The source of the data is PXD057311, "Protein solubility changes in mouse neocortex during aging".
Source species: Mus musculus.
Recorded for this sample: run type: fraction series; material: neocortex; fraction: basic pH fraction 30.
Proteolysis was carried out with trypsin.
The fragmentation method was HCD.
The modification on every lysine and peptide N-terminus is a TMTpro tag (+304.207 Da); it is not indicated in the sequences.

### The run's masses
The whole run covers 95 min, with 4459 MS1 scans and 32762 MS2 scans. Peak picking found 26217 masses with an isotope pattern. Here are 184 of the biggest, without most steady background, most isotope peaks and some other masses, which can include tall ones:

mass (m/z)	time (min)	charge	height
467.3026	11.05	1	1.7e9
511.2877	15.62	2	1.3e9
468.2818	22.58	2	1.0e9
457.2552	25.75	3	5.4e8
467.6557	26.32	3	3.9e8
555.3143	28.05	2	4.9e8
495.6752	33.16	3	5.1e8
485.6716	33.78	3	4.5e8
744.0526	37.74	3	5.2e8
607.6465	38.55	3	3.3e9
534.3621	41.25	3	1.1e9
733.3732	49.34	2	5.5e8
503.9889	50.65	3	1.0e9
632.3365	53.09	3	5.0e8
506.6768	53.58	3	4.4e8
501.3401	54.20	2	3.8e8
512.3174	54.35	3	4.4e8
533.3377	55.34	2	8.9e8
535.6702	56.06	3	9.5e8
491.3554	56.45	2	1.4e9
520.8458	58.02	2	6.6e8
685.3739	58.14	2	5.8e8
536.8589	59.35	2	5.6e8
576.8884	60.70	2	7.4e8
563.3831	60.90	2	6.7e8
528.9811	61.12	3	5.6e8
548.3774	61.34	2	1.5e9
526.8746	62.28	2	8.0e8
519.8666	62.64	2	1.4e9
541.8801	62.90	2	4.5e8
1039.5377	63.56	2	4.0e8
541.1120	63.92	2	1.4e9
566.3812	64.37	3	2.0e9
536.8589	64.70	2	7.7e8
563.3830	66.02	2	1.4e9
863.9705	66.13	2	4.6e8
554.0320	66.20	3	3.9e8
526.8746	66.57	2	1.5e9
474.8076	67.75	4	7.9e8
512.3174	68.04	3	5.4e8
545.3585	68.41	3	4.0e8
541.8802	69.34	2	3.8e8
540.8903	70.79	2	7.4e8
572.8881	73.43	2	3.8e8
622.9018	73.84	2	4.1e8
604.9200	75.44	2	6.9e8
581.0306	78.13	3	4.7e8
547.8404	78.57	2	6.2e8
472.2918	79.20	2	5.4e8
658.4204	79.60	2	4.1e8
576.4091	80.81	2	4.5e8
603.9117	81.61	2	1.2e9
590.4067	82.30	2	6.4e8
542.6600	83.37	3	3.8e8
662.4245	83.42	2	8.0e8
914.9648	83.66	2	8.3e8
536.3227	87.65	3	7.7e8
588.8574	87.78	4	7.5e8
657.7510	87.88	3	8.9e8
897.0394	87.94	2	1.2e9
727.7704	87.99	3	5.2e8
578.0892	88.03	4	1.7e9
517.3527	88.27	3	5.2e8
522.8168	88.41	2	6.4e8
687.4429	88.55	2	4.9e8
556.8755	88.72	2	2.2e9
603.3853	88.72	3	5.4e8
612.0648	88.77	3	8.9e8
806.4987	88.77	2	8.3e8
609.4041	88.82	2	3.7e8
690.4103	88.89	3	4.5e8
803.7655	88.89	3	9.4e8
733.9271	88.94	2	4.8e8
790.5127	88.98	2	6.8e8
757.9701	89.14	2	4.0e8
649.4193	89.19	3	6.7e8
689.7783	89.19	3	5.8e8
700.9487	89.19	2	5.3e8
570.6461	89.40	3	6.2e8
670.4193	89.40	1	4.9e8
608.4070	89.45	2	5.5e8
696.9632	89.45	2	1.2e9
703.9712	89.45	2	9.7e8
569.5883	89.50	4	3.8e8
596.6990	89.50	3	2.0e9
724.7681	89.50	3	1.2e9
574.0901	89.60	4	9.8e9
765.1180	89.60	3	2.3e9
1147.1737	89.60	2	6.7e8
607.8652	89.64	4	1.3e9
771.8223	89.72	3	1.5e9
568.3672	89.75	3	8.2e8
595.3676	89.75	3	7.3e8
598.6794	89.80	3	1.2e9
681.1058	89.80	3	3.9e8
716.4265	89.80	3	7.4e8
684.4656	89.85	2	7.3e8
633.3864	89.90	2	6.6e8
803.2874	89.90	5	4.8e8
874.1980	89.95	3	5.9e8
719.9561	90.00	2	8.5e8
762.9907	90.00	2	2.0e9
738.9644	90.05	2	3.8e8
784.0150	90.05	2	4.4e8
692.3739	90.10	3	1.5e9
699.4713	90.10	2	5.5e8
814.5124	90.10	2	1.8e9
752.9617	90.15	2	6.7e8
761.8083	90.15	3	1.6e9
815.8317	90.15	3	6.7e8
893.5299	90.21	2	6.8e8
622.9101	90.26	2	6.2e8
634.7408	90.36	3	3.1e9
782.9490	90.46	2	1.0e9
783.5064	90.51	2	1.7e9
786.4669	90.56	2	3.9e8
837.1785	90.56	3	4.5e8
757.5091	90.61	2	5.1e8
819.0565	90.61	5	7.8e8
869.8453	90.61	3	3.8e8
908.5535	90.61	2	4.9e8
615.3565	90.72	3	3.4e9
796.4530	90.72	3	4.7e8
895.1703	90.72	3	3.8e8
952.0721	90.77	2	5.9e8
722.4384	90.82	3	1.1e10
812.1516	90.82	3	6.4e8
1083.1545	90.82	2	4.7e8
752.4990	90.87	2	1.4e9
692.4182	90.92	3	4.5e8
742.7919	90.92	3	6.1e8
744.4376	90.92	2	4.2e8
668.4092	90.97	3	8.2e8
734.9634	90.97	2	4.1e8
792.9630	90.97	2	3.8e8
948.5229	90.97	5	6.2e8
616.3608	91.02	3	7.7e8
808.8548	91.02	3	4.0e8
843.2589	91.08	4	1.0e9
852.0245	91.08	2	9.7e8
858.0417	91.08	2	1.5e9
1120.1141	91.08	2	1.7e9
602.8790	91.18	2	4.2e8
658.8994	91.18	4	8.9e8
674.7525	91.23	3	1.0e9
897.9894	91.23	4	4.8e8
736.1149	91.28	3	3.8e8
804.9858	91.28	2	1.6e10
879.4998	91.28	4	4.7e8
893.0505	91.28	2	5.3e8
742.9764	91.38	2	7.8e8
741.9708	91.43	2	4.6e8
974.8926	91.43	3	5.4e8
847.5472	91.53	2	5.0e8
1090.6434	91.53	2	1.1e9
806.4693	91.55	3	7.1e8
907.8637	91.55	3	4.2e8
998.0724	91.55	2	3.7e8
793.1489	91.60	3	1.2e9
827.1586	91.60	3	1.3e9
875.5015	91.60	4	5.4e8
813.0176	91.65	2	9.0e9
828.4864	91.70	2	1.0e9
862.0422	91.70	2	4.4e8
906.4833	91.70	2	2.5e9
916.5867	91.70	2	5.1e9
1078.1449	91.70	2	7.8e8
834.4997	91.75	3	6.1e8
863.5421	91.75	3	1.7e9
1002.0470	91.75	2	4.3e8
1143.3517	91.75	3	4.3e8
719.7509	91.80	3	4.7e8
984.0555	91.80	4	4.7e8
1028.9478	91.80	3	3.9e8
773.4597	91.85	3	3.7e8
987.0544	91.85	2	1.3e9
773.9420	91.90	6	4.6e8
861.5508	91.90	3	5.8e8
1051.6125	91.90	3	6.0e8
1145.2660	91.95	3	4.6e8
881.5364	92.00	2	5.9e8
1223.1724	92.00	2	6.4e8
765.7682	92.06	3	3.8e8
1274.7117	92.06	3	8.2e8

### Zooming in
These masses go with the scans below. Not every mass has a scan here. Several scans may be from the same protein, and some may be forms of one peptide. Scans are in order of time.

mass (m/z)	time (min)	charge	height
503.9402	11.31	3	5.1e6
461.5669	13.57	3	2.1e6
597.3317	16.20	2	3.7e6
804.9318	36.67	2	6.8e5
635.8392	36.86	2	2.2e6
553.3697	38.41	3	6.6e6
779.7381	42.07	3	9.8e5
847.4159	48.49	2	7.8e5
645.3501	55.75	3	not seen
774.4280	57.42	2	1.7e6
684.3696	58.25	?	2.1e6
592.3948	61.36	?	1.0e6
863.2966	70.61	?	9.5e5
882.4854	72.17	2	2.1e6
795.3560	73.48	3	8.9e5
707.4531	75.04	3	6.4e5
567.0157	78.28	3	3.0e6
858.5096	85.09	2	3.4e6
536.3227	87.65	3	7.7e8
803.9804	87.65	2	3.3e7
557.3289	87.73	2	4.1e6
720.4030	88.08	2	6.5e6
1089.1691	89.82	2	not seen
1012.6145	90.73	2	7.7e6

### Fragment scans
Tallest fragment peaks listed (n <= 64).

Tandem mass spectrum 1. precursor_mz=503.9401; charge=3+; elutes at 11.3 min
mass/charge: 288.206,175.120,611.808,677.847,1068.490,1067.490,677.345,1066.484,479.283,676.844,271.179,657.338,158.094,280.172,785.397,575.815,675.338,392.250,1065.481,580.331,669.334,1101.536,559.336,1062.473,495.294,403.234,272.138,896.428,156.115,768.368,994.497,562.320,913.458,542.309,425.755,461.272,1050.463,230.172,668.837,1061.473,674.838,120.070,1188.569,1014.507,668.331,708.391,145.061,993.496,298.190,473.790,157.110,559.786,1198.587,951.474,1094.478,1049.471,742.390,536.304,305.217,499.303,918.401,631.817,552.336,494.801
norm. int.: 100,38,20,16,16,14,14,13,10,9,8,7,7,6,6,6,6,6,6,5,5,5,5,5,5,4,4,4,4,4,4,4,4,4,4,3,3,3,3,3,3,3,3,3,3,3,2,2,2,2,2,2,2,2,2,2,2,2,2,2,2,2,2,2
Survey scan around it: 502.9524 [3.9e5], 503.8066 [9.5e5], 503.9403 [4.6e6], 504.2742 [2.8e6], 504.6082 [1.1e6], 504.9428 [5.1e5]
Fragment assignments: y2+ = 288.206 | y1+ = 175.120 | b8++ = 611.808 | b2+ = 479.283 | y2-NH3+ = 271.179 | y5-NH3+ = 657.338 | y1-NH3+ = 158.094 | y4++ = 280.172 | y6-NH3+ = 785.397 | b1+ = 392.250 | b3+ = 580.331 | y9-NH3+ = 1101.536 | y4+ = 559.336 | y3+ = 403.234 | internal-DR = 272.138 | b3-H2O+ = 562.320 | y7-NH3+ = 913.458 | y4-NH3+ = 542.309 | b2-H2O+ = 461.272 | y8-NH3+ = 1014.507 | b4+ = 708.391 | y1-H2O+ = 157.110 | y9++ = 559.786 | b6+ = 951.474 | whole tag = 305.217 | a3+ = 552.336
Proposed peptide: SSTQQDRDLR
ID confidence: 0.99
Also possible: nothing close
Protein: Neurobeachin (Nbea, Q9EPN1)

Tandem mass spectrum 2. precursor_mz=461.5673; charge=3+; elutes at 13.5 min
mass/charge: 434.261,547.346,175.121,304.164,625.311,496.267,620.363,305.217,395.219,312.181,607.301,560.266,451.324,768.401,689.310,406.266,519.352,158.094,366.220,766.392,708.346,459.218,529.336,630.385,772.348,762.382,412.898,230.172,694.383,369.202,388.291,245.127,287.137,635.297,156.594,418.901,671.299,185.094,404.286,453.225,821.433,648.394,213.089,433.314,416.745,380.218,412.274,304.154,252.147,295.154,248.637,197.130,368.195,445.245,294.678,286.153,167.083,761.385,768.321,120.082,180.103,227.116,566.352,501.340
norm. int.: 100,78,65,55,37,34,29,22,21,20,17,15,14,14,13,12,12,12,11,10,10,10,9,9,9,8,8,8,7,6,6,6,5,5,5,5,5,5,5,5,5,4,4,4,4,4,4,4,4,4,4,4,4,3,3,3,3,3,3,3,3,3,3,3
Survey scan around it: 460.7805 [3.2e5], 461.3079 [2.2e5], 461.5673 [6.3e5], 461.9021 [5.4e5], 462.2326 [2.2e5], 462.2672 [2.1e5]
Fragment assignments: b1+ = 434.261 | b2+ = 547.346 | y1+ = 175.121 | y5-CH4SO+ = 625.311 | y4-CH4SO+ = 496.267 | whole tag = 305.217 | y3-CH4SO+ = 395.219 | y2+ = 312.181 | y4+ = 560.266 | y5+ = 689.310 | a1+ = 406.266 | a2+ = 519.352 | y1-NH3+ = 158.094 | y3+ = 459.218 | b2-H2O+ = 529.336 | b3-CH4SO+ = 630.385 | y6-CH4SO+ = 772.348 | b3+ = 694.383 | y2++ = 156.594 | y5-H2O+ = 671.299 | y2-NH3+ = 295.154
Proposed peptide: ELM[+15.9949]ETM[+15.9949]HR
ID confidence: 0.99
Also possible: nothing close
Protein: Vacuolar protein sorting-associated protein 28 homolog (Vps28, Q9D1C8)

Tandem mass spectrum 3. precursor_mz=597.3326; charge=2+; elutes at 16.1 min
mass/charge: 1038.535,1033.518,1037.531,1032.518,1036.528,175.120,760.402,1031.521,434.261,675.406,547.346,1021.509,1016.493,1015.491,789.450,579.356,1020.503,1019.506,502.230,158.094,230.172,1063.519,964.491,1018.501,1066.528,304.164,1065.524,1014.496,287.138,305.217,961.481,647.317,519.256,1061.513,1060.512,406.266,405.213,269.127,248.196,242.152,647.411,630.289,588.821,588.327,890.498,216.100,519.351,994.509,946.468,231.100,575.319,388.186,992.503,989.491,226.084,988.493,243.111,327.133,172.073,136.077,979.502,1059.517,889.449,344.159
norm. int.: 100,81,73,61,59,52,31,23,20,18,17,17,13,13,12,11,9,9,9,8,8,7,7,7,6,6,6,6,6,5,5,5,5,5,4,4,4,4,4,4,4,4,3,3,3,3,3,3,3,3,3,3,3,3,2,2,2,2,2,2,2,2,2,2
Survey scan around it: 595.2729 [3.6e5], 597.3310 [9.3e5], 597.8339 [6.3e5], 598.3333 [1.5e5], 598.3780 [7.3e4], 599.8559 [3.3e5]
Fragment assignments: y1+ = 175.120 | y6+ = 760.402 | b1+ = 434.261 | b3+ = 675.406 | b2+ = 547.346 | b4+ = 789.450 | y4-NH3+ = 502.230 | y1-NH3+ = 158.094 | y2+ = 304.164 | y2-NH3+ = 287.138 | whole tag = 305.217 | y5+ = 647.317 | y4+ = 519.256 | a1+ = 406.266 | y3+ = 405.213 | a3+ = 647.411 | y5-NH3+ = 630.289 | p-NH3++ = 588.821 | p-H2O++ = 588.327 | b5+ = 890.498 | a2+ = 519.351 | y3-NH3+ = 388.186 | internal-QNT = 344.159
Proposed peptide: ELQNTER
ID confidence: 0.99
Also possible: nothing close
Protein: Regulator of nonsense transcripts 2 (Upf2, A2AT37)

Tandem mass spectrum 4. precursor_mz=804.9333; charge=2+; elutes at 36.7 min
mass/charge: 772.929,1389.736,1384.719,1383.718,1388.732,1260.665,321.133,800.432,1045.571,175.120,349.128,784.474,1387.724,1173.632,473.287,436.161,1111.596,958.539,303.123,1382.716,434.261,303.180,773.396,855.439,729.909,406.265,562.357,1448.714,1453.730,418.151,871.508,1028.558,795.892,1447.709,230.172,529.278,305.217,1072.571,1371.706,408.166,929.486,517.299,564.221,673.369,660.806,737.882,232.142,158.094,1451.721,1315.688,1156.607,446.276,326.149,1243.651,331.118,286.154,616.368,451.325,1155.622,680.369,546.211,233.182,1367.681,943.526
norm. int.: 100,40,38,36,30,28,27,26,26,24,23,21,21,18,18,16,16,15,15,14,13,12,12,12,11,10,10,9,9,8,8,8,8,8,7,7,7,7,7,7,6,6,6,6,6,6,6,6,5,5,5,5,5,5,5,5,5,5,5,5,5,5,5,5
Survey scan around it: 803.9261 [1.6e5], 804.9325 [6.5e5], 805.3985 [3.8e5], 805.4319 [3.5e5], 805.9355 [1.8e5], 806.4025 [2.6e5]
Fragment assignments: p-CH4SO++ = 772.929 | y1+ = 175.120 | y4+ = 473.287 | y10-CH4SO+ = 1111.596 | b1+ = 434.261 | y2+ = 303.180 | a1+ = 406.265 | y9+ = 1028.558 | whole tag = 305.217 | b7-CH4SO+ = 1072.571 | y8+ = 929.486 | b2-CH4SO+ = 517.299 | y6+ = 673.369 | y1-NH3+ = 158.094 | y2-NH3+ = 286.154 | b3-CH4SO+ = 616.368 | b3+ = 680.369 | b6-CH4SO+ = 943.526
Proposed peptide: EM[+15.9949]VQQAELGQR
ID confidence: 0.90
Also possible: nothing close
Protein: Potassium/sodium hyperpolarization-activated cyclic nucleotide-gated channel 2 (Hcn2, O88703)

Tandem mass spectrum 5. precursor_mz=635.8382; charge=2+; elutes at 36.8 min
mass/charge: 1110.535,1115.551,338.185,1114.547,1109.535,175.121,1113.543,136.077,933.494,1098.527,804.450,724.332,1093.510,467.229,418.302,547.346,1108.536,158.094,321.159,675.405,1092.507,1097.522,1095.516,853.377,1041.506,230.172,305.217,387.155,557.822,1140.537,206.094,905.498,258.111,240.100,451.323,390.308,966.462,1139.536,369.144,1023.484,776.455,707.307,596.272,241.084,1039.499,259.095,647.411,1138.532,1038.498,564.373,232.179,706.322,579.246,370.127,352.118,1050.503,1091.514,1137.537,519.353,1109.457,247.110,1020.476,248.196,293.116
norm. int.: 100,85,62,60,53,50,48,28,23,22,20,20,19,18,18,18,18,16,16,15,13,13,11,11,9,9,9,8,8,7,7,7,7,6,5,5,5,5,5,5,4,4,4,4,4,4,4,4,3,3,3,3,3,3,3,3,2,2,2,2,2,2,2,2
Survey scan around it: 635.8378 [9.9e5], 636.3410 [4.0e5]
Fragment assignments: y2+ = 338.185 | y1+ = 175.121 | Imm-Y = 136.077 | b5+ = 933.494 | b4+ = 804.450 | y5+ = 724.332 | y3+ = 467.229 | b1+ = 418.302 | b2+ = 547.346 | y1-NH3+ = 158.094 | y2-NH3+ = 321.159 | b3+ = 675.405 | y6+ = 853.377 | whole tag = 305.217 | internal-EQE = 387.155 | a5+ = 905.498 | a1+ = 390.308 | internal-EQE-H2O = 369.144 | a4+ = 776.455 | y5-NH3+ = 707.307 | y4+ = 596.272 | a3+ = 647.411 | y5-H2O+ = 706.322 | y4-NH3+ = 579.246 | a2+ = 519.353
Proposed peptide: LEQEEYR
ID confidence: 0.99
Also possible: nothing close
Protein: Unconventional myosin-IXa (Myo9a, Q8C170)

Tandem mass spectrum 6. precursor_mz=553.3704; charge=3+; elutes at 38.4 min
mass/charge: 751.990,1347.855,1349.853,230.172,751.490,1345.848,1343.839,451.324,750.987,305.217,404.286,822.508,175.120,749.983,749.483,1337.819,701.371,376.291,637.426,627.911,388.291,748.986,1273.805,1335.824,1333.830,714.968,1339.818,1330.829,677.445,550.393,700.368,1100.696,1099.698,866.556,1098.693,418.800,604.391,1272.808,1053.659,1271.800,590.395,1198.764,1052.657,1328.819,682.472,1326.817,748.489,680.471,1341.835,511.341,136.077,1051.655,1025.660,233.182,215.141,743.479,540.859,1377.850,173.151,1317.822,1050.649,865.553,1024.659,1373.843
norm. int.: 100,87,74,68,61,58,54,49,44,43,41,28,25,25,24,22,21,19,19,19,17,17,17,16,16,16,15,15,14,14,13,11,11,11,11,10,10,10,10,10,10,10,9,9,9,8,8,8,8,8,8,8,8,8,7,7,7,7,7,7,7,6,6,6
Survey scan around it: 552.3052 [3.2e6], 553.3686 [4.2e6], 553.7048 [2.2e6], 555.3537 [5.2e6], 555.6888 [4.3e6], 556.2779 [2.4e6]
Fragment assignments: y1+ = 451.324 | whole tag = 305.217 | b1+ = 404.286 | y5+ = 822.508 | a1+ = 376.291 | y3+ = 637.426 | y6++ = 627.911 | y2+ = 550.393 | b2++ = 418.800 | b6++ = 604.391 | b4++ = 511.341
Proposed peptide: VKANSVK
ID confidence: 0.99
Also possible: nothing close
Protein: Cullin-associated NEDD8-dissociated protein 1 (Cand1, Q6ZQ38)

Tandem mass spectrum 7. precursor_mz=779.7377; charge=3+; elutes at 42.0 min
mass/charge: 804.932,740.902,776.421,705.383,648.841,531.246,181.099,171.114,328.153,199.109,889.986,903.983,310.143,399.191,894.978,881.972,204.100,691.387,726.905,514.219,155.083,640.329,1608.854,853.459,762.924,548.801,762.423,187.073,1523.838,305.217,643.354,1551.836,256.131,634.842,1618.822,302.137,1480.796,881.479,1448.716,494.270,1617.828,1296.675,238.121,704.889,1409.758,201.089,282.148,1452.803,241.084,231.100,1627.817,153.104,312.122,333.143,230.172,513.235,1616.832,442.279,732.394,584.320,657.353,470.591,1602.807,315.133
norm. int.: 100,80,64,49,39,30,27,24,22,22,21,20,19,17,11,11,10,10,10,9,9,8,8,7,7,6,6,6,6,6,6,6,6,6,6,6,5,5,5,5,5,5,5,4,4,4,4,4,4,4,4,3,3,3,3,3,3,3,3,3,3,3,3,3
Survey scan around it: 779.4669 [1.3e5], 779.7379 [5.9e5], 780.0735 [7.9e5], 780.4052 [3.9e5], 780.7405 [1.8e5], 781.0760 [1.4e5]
Fragment assignments: b13++ = 804.932 | b11++ = 740.902 | b12++ = 776.421 | b10++ = 705.383 | b9++ = 648.841 | y5+ = 531.246 | internal-PT-H2O = 181.099 | internal-PT-CO = 171.114 | internal-PTE = 328.153 | internal-PT = 199.109 | b15++ = 903.983 | internal-PTE-H2O = 310.143 | internal-PTEA = 399.191 | b15-H2O++ = 894.978 | y2+ = 204.100 | y5-NH3+ = 514.219 | internal-GP = 155.083 | b9-NH3++ = 640.329 | b13+ = 1608.854 | b14++ = 853.459 | b7++ = 548.801 | y2-NH3+ = 187.073 | a12+ = 1523.838 | whole tag = 305.217 | b3+ = 643.354 | b12+ = 1551.836 | internal-GPT = 256.131 | internal-TEA = 302.137 | b11+ = 1480.796 | b9+ = 1296.675 | internal-GPT-H2O = 238.121 | b10+ = 1409.758 | internal-AE = 201.089 | a11+ = 1452.803 | internal-TE = 231.100 | y3+ = 333.143 | y5-H2O+ = 513.235 | b1+ = 442.279 | b11-NH3++ = 732.394 | b8++ = 584.320 | y3-H2O+ = 315.133
Proposed peptide: HSNPRAEAELAAGPTPTEAN
ID confidence: 0.99
Also possible: nothing close
Protein: Raftlin (Rftn1, Q6A0D4)

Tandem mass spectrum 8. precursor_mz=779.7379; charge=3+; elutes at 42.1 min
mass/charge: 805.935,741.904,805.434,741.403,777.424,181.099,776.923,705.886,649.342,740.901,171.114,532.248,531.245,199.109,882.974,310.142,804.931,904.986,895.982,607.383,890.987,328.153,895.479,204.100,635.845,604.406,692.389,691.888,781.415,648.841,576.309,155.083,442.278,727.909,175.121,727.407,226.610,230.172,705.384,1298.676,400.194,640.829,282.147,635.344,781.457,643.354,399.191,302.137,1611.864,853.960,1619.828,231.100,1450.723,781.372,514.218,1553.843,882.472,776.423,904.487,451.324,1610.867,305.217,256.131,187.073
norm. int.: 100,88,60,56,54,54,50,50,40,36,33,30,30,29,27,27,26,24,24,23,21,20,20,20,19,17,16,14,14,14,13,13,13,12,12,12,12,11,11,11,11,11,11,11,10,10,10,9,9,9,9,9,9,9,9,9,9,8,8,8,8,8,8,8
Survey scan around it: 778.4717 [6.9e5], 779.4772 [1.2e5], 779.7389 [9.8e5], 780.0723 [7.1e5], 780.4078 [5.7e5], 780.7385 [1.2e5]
The same precursor as scan 7 and at about the same time. Shared peaks include scan 7's b3+, b9++, b10++, b11++, b12++, b13++, y2+ and y5+.
Fragment assignments: b11++ 13C2 = 741.904 | b11++ 13C = 741.403 | b11++ = 740.901 | y5+ = 531.245 | b13++ = 804.931 | y2+ = 204.100 | b9++ = 648.841 | b1+ = 442.278 | b10++ = 705.384 | b3+ = 643.354 | y5-NH3+ = 514.218 | b12++ = 776.423 | whole tag = 305.217 | y2-NH3+ = 187.073
Proposed peptide: HSNPRAEAELAAGPTPTEAN
ID confidence: 0.90
Also possible: nothing close
Protein: Raftlin (Rftn1, Q6A0D4)

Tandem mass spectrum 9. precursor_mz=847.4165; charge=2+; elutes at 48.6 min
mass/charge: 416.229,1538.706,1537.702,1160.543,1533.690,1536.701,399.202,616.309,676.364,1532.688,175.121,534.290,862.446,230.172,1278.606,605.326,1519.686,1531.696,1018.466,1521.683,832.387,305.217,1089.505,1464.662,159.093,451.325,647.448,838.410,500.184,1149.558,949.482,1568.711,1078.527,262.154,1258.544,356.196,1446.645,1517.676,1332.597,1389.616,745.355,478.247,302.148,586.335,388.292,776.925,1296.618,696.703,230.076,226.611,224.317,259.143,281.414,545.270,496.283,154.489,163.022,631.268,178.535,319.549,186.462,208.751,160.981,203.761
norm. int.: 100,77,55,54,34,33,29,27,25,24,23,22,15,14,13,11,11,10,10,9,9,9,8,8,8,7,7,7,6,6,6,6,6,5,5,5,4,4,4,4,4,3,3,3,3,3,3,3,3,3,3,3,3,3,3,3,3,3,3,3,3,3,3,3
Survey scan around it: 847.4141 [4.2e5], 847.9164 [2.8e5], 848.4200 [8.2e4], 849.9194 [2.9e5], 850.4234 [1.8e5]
Fragment assignments: y4+ = 416.229 | y11+ = 1160.543 | y4-NH3+ = 399.202 | y6+ = 616.309 | b5+ = 676.364 | y1+ = 175.121 | b3+ = 534.290 | b6+ = 862.446 | b10+ = 1278.606 | b4+ = 605.326 | y9+ = 1018.466 | y8+ = 832.387 | whole tag = 305.217 | y10+ = 1089.505 | Imm-W = 159.093 | p-H2O++ = 838.410 | b9+ = 1149.558 | b7+ = 949.482 | b8+ = 1078.527 | y2+ = 262.154 | y12-NH3+ = 1258.544 | y13+ = 1332.597 | y7+ = 745.355 | y3-NH3+ = 302.148 | y5+ = 545.270
Proposed peptide: GGDAAWSEAEPGSR
ID confidence: 0.99
Also possible: nothing close
Protein: DNA mismatch repair protein Msh6 (Msh6, P54276)

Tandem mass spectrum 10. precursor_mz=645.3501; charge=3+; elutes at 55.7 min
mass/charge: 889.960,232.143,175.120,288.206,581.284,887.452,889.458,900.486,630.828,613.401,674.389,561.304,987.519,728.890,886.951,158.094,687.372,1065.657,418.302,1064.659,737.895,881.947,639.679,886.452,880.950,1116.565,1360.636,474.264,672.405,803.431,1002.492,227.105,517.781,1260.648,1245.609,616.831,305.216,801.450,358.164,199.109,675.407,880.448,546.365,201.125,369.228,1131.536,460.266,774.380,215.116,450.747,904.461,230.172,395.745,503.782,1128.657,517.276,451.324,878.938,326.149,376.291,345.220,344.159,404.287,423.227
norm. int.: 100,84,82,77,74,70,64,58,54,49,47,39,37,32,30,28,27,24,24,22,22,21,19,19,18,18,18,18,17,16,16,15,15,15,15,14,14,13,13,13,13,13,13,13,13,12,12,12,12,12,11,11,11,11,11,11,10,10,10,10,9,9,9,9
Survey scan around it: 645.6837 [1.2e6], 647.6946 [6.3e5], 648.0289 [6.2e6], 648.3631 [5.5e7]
Fragment assignments: y2+ = 232.143 | y1+ = 175.120 | y8+ = 900.486 | b8++ = 630.828 | y6+ = 674.389 | y5+ = 561.304 | y9+ = 987.519 | b10-H2O++ = 728.890 | y1-NH3+ = 158.094 | b9++ = 687.372 | b1+ = 418.302 | b10++ = 737.895 | p-NH3+++ = 639.679 | y10+ = 1116.565 | y12+ = 1360.636 | b5++ = 474.264 | b3-NH3+ = 672.405 | y7+ = 803.431 | internal-PE = 227.105 | b6++ = 517.781 | b8+ = 1260.648 | y11+ = 1245.609 | whole tag = 305.216 | b4-NH3+ = 801.450 | internal-PE-CO = 199.109 | internal-TV = 201.125 | y2-NH3+ = 215.116 | y8++ = 450.747 | b3++ = 345.220 | y3-NH3+ = 344.159
Proposed peptide: LRDEESPEITVEGR
ID confidence: 0.99
Also possible: nothing close
Protein: Endothelin-converting enzyme 2 (Ece2, B2RQR8) (or a close relative)

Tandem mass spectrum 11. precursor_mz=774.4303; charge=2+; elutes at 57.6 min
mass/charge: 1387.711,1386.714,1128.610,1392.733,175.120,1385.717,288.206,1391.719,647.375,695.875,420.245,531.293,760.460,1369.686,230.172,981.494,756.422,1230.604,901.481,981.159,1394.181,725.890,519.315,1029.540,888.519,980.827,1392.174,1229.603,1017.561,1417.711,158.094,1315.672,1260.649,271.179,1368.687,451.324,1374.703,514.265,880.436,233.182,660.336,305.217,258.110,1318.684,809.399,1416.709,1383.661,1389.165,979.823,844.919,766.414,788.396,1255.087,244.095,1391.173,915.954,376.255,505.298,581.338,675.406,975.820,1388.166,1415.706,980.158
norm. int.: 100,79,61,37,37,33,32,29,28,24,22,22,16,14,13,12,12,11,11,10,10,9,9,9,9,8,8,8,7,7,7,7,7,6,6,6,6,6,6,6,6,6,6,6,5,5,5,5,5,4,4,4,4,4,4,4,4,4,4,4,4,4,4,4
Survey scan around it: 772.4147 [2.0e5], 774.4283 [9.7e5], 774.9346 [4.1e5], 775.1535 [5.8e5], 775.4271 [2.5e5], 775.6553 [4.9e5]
Fragment assignments: y9+ = 1128.610 | y1+ = 175.120 | b3+ = 647.375 | b1+ = 420.245 | y4+ = 531.293 | b4+ = 760.460 | y7+ = 901.481 | b2+ = 519.315 | y8+ = 1029.540 | b5+ = 888.519 | b6+ = 1017.561 | y1-NH3+ = 158.094 | y4-NH3+ = 514.265 | y5+ = 660.336 | whole tag = 305.217 | y6+ = 788.396
Proposed peptide: DVQLQEERAR
ID confidence: 0.99
Also possible: nothing close
Protein: Zinc finger SWIM-type containing 9 (Zswim9, A0A0R4J1C4)

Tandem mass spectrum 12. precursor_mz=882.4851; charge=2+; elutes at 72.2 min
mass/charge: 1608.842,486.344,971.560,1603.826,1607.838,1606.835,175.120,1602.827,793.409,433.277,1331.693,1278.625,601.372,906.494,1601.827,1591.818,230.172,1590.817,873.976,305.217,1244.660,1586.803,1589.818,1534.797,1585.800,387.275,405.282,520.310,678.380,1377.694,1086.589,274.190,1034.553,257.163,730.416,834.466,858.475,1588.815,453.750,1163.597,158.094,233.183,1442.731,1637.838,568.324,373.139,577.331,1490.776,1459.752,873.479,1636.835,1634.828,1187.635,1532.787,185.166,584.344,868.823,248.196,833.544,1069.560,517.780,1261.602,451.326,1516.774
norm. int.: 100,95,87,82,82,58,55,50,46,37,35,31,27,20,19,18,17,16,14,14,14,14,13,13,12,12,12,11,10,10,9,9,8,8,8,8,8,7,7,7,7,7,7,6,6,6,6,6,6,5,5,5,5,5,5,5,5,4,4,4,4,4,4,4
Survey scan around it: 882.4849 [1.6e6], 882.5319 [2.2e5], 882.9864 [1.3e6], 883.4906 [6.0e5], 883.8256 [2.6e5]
Fragment assignments: y4+ = 486.344 | y8+ = 971.560 | y1+ = 175.120 | b5+ = 793.409 | b1+ = 433.277 | y12+ = 1331.693 | b9+ = 1278.625 | y5+ = 601.372 | b6+ = 906.494 | p-NH3++ = 873.976 | whole tag = 305.217 | y11+ = 1244.660 | y3+ = 387.275 | a1+ = 405.282 | b2+ = 520.310 | b4+ = 678.380 | b10+ = 1377.694 | y9+ = 1086.589 | y2+ = 274.190 | b7+ = 1034.553 | y2-NH3+ = 257.163 | y6+ = 730.416 | y7+ = 858.475 | b8+ = 1163.597 | y1-NH3+ = 158.094 | internal-QED = 373.139 | b3+ = 577.331 | b11+ = 1490.776 | p-H2O++ = 873.479 | y10+ = 1187.635 | y5-NH3+ = 584.344 | y9-NH3+ = 1069.560 | b9-NH3+ = 1261.602
Proposed peptide: QSGTDLQEDVIVR
ID confidence: 0.99
Also possible: nothing close
Protein: Unconventional myosin-IXa (Myo9a, Q8C170)

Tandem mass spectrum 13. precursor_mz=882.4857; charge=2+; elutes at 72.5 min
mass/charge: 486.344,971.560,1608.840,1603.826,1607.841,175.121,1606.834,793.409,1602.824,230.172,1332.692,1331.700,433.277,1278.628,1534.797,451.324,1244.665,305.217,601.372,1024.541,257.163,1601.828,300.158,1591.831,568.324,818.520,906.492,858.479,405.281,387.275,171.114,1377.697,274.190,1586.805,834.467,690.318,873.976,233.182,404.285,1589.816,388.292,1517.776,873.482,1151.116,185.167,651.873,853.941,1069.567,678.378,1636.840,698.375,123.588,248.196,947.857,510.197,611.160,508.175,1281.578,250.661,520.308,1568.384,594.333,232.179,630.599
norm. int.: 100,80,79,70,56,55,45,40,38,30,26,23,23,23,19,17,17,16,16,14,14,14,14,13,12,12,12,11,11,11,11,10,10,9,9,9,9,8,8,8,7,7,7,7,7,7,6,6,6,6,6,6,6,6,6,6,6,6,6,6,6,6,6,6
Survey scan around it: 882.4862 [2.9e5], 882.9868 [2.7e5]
Same precursor as scan 12 and at about the same time. Recurring here: scan 12's y2+, y3+, y4+, y5+, y7+, y8+, y11+ and y12+.
Fragment assignments: y4+ = 486.344 | y8+ = 971.560 | y1+ = 175.121 | b5+ = 793.409 | y12+ = 1331.700 | b1+ = 433.277 | b9+ = 1278.628 | y11+ = 1244.665 | whole tag = 305.217 | y5+ = 601.372 | y2-NH3+ = 257.163 | b6+ = 906.492 | y7+ = 858.479 | a1+ = 405.281 | y3+ = 387.275 | b10+ = 1377.697 | y2+ = 274.190 | p-NH3++ = 873.976 | p-H2O++ = 873.482 | y9-NH3+ = 1069.567 | b4+ = 678.378 | b2+ = 520.308
Proposed peptide: QSGTDLQEDVIVR
ID confidence: 0.99
Also possible: nothing close
Protein: Unconventional myosin-IXa (Myo9a, Q8C170)

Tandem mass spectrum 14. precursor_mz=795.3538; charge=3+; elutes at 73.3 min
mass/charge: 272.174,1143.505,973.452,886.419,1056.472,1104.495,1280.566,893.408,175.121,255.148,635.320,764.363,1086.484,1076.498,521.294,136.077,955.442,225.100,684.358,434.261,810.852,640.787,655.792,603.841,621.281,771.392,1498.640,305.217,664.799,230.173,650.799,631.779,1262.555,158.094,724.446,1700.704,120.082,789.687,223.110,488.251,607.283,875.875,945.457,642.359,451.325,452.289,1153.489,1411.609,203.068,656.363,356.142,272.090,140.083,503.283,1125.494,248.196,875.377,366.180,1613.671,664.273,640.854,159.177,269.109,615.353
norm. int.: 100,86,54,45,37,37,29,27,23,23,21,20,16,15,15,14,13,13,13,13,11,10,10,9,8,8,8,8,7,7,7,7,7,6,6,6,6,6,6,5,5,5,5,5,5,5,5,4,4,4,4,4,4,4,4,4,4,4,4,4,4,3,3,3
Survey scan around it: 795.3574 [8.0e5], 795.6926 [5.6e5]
Fragment assignments: y2+ = 272.174 | y9+ = 1143.505 | b6+ = 973.452 | b5+ = 886.419 | y8+ = 1056.472 | b7+ = 1104.495 | y10+ = 1280.566 | y7+ = 893.408 | y1+ = 175.121 | y2-NH3+ = 255.148 | y5+ = 635.320 | y6+ = 764.363 | b7-H2O+ = 1086.484 | a7+ = 1076.498 | b2+ = 521.294 | Imm-Y = 136.077 | b6-H2O+ = 955.442 | internal-HS = 225.100 | b3+ = 684.358 | b1+ = 434.261 | b11++ = 810.852 | y10++ = 640.787 | b9-H2O++ = 655.792 | b8++ = 621.281 | b4+ = 771.392 | y12+ = 1498.640 | whole tag = 305.217 | b9++ = 664.799 | y10-H2O++ = 631.779 | y10-H2O+ = 1262.555 | y1-NH3+ = 158.094 | y14+ = 1700.704 | Imm-F = 120.082 | p-NH3+++ = 789.687 | y4+ = 488.251 | b12++ 13C = 875.875 | a6+ = 945.457 | y11+ = 1411.609 | internal-SD = 203.068 | a3+ = 656.363 | internal-SMH = 356.142 | b2-H2O+ = 503.283 | y9-H2O+ = 1125.494 | b12++ = 875.377 | y13+ = 1613.671 | internal-MH = 269.109
Proposed peptide: ESYSDSMHSYEEFSEPR
ID confidence: 0.99
Also possible: nothing close
Protein: Protein unc-13 homolog A (Unc13a, Q4KUS2)

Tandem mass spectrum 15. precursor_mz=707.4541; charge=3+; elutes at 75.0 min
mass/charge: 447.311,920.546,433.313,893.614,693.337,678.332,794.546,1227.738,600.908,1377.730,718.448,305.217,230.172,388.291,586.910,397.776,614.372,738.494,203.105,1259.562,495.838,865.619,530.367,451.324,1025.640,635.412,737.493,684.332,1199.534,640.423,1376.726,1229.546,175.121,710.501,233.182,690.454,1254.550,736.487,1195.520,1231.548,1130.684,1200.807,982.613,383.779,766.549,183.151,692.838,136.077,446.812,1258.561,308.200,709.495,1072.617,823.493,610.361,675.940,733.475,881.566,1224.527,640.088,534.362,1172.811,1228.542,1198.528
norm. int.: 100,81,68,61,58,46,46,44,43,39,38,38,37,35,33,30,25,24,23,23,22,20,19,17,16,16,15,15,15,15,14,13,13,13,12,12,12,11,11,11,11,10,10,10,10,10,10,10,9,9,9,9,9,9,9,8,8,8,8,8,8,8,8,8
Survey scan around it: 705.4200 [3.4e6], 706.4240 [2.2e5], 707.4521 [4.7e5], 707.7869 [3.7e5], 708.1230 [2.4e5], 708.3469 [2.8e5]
Fragment assignments: b3++ = 447.311 | y6+ = 920.546 | b3+ = 893.614 | b2+ = 794.546 | y9+ = 1227.738 | b6++ = 600.908 | y4-H2O+ = 718.448 | whole tag = 305.217 | b2++ = 397.776 | y9++ = 614.372 | y2+ = 203.105 | b4++ = 495.838 | a3+ = 865.619 | internal-KP = 530.367 | y3+ = 635.412 | b7-H2O++ = 640.423 | y8+ = 1130.684 | b6+ = 1200.807 | a2+ = 766.549 | internal-PPL = 308.200 | y5+ = 823.493 | internal-TK = 534.362 | a6+ = 1172.811
Proposed peptide: GKVPPLPSTKPS
ID confidence: 0.99
Also possible: nothing close
Protein: Protein FAM221A (Fam221a, Q8C790)

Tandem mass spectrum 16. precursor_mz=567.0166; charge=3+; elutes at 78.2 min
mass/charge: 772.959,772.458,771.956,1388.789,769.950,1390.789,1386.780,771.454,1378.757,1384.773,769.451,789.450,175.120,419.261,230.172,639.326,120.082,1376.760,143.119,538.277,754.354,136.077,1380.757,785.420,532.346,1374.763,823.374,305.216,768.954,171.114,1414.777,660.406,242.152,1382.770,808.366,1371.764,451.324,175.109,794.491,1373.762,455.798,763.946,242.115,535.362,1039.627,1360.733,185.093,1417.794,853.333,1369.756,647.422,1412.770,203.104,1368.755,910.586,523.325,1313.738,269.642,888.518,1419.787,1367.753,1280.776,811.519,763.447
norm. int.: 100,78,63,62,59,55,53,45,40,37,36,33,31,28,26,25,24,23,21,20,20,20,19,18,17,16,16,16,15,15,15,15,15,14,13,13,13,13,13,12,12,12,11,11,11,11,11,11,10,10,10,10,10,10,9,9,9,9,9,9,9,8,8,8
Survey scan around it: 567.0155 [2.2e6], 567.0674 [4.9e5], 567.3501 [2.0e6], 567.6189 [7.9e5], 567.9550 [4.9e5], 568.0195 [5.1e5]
Fragment assignments: b4+ = 789.450 | y1+ = 175.120 | b1+ = 419.261 | Imm-F = 120.082 | b2+ = 532.346 | whole tag = 305.216 | b3+ = 660.406 | y4-NH3+ = 794.491 | y5++ = 455.798 | y6+ = 1039.627 | y3-NH3+ = 647.422 | y5+ = 910.586 | b5+ = 888.518 | y8+ = 1280.776 | y4+ = 811.519
Proposed peptide: NLQEVFGKR
ID confidence: 0.99
Also possible: nothing close
Protein: Palmitoyltransferase ZDHHC22 (Zdhhc22, A0PK84)

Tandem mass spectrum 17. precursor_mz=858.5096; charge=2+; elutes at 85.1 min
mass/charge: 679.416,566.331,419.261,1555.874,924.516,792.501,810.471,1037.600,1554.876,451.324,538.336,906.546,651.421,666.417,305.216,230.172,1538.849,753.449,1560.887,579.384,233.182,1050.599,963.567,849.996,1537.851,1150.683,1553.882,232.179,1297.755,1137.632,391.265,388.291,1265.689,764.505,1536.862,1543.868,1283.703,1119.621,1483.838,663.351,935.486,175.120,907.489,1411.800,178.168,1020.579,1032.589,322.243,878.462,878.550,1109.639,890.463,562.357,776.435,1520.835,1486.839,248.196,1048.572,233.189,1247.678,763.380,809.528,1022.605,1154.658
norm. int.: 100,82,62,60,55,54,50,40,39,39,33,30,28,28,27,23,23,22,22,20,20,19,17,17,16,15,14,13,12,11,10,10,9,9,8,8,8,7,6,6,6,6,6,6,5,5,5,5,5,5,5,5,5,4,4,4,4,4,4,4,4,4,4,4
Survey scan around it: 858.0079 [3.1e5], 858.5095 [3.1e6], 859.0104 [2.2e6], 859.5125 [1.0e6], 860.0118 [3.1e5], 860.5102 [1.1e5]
Fragment assignments: b3+ = 679.416 | b2+ = 566.331 | b1+ = 419.261 | y6+ = 924.516 | b4+ = 792.501 | y5+ = 810.471 | y7+ = 1037.600 | y1+ = 451.324 | a2+ = 538.336 | b5+ = 906.546 | a3+ = 651.421 | y3+ = 666.417 | whole tag = 305.216 | y4+ = 753.449 | y2+ = 579.384 | b7+ = 1050.599 | b6+ = 963.567 | p-NH3++ = 849.996 | y8+ = 1150.683 | y9+ = 1297.755 | b8+ = 1137.632 | a1+ = 391.265 | b9+ = 1265.689 | a4+ = 764.505 | b8-H2O+ = 1119.621 | y6-NH3+ = 907.489 | y7-NH3+ = 1020.579 | b7-H2O+ = 1032.589 | a5+ = 878.550 | a8+ = 1109.639 | y2-NH3+ = 562.357 | b9-H2O+ = 1247.678 | a7+ = 1022.605
Proposed peptide: NFLLNGSSQK
ID confidence: 0.99
Also possible: nothing close
Protein: Transmembrane protein 132B (Tmem132b, F7BAB2)

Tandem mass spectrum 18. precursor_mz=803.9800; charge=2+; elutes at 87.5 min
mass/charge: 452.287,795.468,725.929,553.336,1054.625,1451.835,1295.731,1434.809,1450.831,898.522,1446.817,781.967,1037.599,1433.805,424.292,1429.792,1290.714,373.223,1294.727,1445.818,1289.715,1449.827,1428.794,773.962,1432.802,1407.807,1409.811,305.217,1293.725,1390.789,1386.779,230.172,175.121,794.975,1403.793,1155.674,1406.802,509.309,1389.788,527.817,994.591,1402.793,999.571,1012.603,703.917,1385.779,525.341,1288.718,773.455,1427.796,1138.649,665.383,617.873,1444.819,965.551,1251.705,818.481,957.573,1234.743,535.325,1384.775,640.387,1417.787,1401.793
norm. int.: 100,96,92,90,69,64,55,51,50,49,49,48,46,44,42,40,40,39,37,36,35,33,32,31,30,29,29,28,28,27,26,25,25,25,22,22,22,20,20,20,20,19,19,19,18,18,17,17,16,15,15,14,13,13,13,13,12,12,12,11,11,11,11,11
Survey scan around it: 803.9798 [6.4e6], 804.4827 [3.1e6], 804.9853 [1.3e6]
Fragment assignments: b1+ = 452.287 | p-NH3++ = 795.468 | b2+ = 553.336 | y9+ = 1054.625 | y9-NH3+ = 1037.599 | a1+ = 424.292 | y3+ = 373.223 | whole tag = 305.217 | y1+ = 175.121 | p-H2O++ = 794.975 | y10+ = 1155.674 | y9++ = 527.817 | a2+ = 525.341 | y10-NH3+ = 1138.649 | b8++ = 617.873 | b6+ = 965.551 | b5+ = 818.481 | y8+ = 957.573 | b8+ = 1234.743 | b2-H2O+ = 535.325
Proposed peptide: FTPPAFIRPTR
ID confidence: 0.99
Also possible: nothing close
Protein: PHD finger protein 24 (Phf24, Q80TL4)

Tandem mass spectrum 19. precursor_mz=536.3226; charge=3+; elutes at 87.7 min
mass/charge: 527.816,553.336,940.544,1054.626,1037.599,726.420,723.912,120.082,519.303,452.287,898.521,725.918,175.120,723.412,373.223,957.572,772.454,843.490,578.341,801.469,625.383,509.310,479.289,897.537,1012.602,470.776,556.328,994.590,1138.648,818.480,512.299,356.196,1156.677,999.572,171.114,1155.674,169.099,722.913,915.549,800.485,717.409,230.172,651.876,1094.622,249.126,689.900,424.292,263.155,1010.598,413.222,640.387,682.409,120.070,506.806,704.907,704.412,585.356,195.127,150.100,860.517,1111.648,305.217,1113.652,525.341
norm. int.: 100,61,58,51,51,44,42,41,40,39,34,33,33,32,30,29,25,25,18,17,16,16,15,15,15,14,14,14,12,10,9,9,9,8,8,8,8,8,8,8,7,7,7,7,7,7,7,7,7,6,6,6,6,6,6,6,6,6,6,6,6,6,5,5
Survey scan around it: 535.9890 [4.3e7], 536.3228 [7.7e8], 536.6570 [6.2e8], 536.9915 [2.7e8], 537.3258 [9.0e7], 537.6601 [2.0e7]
The same neutral mass as scan 18, at another charge and at about the same time. Recurring here: that scan's b2+, b5+, y1+, y3+, y8+, y9+, y9++ and y10+.
Fragment assignments: y9++ = 527.816 | b2+ = 553.336 | y8-NH3+ = 940.544 | y9+ = 1054.626 | y9-NH3+ = 1037.599 | Imm-F = 120.082 | y9-NH3++ = 519.303 | b1+ = 452.287 | y1+ = 175.120 | y3+ = 373.223 | y8+ = 957.572 | y6-NH3+ = 772.454 | y7-NH3+ = 843.490 | y10++ = 578.341 | y5-NH3+ = 625.383 | y8++ = 479.289 | y8-NH3++ = 470.776 | y10-NH3+ = 1138.648 | b5+ = 818.480 | y4-NH3+ = 512.299 | y3-NH3+ = 356.196 | y10+ 13C = 1156.677 | y10+ = 1155.674 | internal-PA = 169.099 | a1+ = 424.292 | internal-PPAF = 413.222 | internal-PPAFIR = 682.409 | internal-PAFIR = 585.356 | y7+ = 860.517 | whole tag = 305.217 | a2+ = 525.341
Proposed peptide: FTPPAFIRPTR
ID confidence: 0.99
Also possible: nothing close
Protein: PHD finger protein 24 (Phf24, Q80TL4)

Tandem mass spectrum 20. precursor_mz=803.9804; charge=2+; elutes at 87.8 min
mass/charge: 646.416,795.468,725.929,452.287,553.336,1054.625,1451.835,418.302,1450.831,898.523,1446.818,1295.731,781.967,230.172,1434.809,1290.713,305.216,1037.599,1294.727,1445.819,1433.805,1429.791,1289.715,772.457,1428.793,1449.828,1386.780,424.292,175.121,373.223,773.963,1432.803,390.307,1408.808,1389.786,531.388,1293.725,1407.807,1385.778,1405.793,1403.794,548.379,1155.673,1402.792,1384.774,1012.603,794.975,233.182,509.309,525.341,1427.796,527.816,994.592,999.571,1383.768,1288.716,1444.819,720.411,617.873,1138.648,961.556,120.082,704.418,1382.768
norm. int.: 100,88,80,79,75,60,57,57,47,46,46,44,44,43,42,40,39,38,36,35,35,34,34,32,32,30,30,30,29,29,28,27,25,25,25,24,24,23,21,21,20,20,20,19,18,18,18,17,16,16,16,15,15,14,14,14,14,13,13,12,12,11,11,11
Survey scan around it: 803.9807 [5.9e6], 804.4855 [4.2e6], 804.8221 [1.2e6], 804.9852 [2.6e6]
Same neutral mass as scan 19, at another charge and at about the same time. Recurring here: that scan's b1+, b2+, y1+, y3+, y9+, y9++ and y10+.
Fragment assignments: p-NH3++ = 795.468 | b1+ = 452.287 | b2+ = 553.336 | y9+ = 1054.625 | whole tag = 305.216 | y9-NH3+ = 1037.599 | y6-NH3+ = 772.457 | a1+ = 424.292 | y1+ = 175.121 | y3+ = 373.223 | y10+ = 1155.673 | p-H2O++ = 794.975 | a2+ = 525.341 | y9++ = 527.816 | b8++ = 617.873 | y10-NH3+ = 1138.648 | Imm-F = 120.082
Proposed peptide: FTPPAFIRPTR
ID confidence: 0.90
Also possible: nothing close
Protein: PHD finger protein 24 (Phf24, Q80TL4)

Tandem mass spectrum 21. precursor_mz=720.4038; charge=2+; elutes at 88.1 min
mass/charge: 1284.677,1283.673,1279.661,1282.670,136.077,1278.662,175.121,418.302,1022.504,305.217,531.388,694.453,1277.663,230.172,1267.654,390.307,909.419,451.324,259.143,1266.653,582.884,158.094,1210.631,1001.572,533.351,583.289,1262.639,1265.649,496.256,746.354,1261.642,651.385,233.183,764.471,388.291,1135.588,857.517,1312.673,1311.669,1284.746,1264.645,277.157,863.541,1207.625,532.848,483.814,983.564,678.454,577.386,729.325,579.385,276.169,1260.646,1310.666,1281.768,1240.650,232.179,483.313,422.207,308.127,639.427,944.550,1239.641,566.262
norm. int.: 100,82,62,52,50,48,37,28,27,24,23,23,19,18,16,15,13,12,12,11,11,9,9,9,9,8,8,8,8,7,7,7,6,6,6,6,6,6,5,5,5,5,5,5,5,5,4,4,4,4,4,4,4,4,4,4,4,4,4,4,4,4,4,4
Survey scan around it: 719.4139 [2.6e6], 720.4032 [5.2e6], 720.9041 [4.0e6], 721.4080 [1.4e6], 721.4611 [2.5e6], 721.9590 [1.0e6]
Fragment assignments: Imm-Y = 136.077 | y1+ = 175.121 | b1+ = 418.302 | y8+ = 1022.504 | whole tag = 305.217 | b2+ = 531.388 | b3+ = 694.453 | a1+ = 390.307 | y7+ = 909.419 | y2-NH3+ = 259.143 | y1-NH3+ = 158.094 | b6+ = 1001.572 | y5+ = 583.289 | y4+ = 496.256 | y6+ = 746.354 | b4+ = 857.517 | b6-H2O+ = 983.564 | y6-NH3+ = 729.325 | y2+ = 276.169 | y3-NH3+ = 422.207 | internal-YSG = 308.127 | b5+ = 944.550 | y5-NH3+ = 566.262
Proposed peptide: ILYYSGYTR
ID confidence: 0.99
Also possible: nothing close
Protein: Ribosome-releasing factor 2, mitochondrial (Gfm2, Q8R2Q4)

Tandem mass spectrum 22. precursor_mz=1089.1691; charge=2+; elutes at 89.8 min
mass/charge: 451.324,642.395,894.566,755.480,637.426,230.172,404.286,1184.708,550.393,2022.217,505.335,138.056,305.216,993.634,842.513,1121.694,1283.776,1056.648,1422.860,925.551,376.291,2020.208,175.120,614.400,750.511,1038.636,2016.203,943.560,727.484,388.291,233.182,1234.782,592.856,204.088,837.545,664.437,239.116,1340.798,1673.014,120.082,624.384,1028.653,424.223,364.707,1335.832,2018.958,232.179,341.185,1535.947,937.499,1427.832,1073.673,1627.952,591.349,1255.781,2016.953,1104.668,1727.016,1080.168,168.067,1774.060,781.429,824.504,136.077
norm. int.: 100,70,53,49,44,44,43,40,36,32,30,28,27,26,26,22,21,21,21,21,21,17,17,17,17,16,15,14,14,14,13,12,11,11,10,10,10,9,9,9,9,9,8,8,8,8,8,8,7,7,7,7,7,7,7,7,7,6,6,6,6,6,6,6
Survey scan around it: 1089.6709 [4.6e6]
Fragment assignments: y1+ = 451.324 | b3+ = 642.395 | y6+ = 894.566 | b4+ = 755.480 | y3+ = 637.426 | b1+ = 404.286 | b8+ = 1184.708 | y2+ = 550.393 | b2+ = 505.335 | whole tag = 305.216 | y7+ = 993.634 | b5+ = 842.513 | y8+ = 1121.694 | b9+ = 1283.776 | b7+ = 1056.648 | y11+ = 1422.860 | b6-H2O+ = 925.551 | a1+ = 376.291 | a3+ = 614.400 | y4+ = 750.511 | b7-H2O+ = 1038.636 | b6+ = 943.560 | a4+ = 727.484 | y9+ = 1234.782 | b8++ = 592.856 | y5+ = 837.545 | internal-TH = 239.116 | b10+ = 1340.798 | y13+ = 1673.014 | b3-H2O+ = 624.384 | a7+ = 1028.653 | y10+ = 1335.832 | y12+ = 1535.947 | b11+ = 1427.832 | b13+ = 1627.952 | a9+ = 1255.781 | y8-NH3+ = 1104.668 | b14+ = 1727.016 | p-H2O++ = 1080.168 | y14+ = 1774.060 | b5-H2O+ = 824.504
Proposed peptide: VTHLSTLQVGSLSVK
ID confidence: 0.99
Also possible: nothing close
Protein: Hydroxyacylglutathione hydrolase, mitochondrial (Hagh, Q99KB8)

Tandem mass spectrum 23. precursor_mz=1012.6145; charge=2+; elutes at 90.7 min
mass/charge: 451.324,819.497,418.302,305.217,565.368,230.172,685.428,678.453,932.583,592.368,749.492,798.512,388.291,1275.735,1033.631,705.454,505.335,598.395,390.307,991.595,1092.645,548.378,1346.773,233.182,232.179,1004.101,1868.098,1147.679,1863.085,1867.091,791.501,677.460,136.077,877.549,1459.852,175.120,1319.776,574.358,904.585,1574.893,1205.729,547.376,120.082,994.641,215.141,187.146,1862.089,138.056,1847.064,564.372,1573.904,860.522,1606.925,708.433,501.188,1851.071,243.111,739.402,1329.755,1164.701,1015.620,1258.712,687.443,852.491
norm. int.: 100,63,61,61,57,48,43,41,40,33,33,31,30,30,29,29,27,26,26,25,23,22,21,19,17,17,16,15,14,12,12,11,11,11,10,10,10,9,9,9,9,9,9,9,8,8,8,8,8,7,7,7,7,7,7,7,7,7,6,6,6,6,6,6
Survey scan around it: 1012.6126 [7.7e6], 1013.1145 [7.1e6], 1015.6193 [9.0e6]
Fragment assignments: y1+ = 451.324 | b5+ = 819.497 | b1+ = 418.302 | whole tag = 305.217 | y2+ = 565.368 | y3+ = 678.453 | b6+ = 932.583 | b3+ = 592.368 | y4+ = 749.492 | b9+ = 1275.735 | b7+ = 1033.631 | b4+ = 705.454 | b2+ = 505.335 | a1+ = 390.307 | y6+ = 991.595 | y7+ = 1092.645 | b10+ = 1346.773 | p-NH3++ = 1004.101 | b8+ = 1147.679 | a5+ = 791.501 | a4+ = 677.460 | y5+ = 877.549 | b11+ = 1459.852 | y9+ = 1319.776 | b3-H2O+ = 574.358 | a6+ = 904.585 | y8+ = 1205.729 | internal-LT = 215.141 | internal-LT-CO = 187.146 | a3+ = 564.372 | b12+ = 1573.904 | y5-NH3+ = 860.522 | y12+ = 1606.925 | internal-NQ = 243.111 | b10-NH3+ = 1329.755 | b7-H2O+ = 1015.620 | b9-NH3+ = 1258.712 | b4-H2O+ = 687.443
Proposed peptide: LSSLNLTNQALNK
ID confidence: 0.99
Also possible: nothing close
Protein: C2 domain-containing protein 5 (C2cd5, Q7TPS5)

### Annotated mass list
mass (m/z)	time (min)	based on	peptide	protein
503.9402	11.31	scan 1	SSTQQDRDLR	Nbea
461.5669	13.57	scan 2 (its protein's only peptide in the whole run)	ELM[+15.9949]ETM[+15.9949]HR	Vps28 (rests on one peptide)
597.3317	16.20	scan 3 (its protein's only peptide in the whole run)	ELQNTER	Upf2 (rests on one peptide)
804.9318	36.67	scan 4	EM[+15.9949]VQQAELGQR	Hcn2
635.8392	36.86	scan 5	LEQEEYR	Myo9a
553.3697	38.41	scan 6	VKANSVK	Cand1
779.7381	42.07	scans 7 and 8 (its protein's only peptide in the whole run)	HSNPRAEAELAAGPTPTEAN	Rftn1 (rests on one peptide)
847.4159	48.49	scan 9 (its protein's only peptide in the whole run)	GGDAAWSEAEPGSR	Msh6 (rests on one peptide)
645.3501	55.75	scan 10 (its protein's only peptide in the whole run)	LRDEESPEITVEGR	Ece2 (or a close relative) (rests on one peptide)
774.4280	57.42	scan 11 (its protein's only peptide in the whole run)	DVQLQEERAR	Zswim9 (rests on one peptide)
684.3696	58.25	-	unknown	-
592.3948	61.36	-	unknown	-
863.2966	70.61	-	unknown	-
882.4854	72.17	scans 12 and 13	QSGTDLQEDVIVR	Myo9a
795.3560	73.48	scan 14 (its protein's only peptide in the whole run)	ESYSDSMHSYEEFSEPR	Unc13a (rests on one peptide)
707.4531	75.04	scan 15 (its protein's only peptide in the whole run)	GKVPPLPSTKPS	Fam221a (rests on one peptide)
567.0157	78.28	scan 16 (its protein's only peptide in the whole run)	NLQEVFGKR	Zdhhc22 (rests on one peptide)
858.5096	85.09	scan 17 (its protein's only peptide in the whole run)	NFLLNGSSQK	Tmem132b (rests on one peptide)
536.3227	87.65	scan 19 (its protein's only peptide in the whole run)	FTPPAFIRPTR	Phf24 (rests on one peptide)
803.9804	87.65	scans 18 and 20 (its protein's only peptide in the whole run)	FTPPAFIRPTR	Phf24 (rests on one peptide)
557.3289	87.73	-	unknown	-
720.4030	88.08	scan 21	ILYYSGYTR	Gfm2
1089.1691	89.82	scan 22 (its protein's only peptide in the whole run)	VTHLSTLQVGSLSVK	Hagh (rests on one peptide)
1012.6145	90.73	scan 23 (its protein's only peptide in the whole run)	LSSLNLTNQALNK	C2cd5 (rests on one peptide)

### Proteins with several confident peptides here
- Scans 5, 12 and 13: 2 peptides of Unconventional myosin-IXa (Myo9a, Q8C170). These scans cover residues 572-578 and 1242-1254 of its 2542 residues.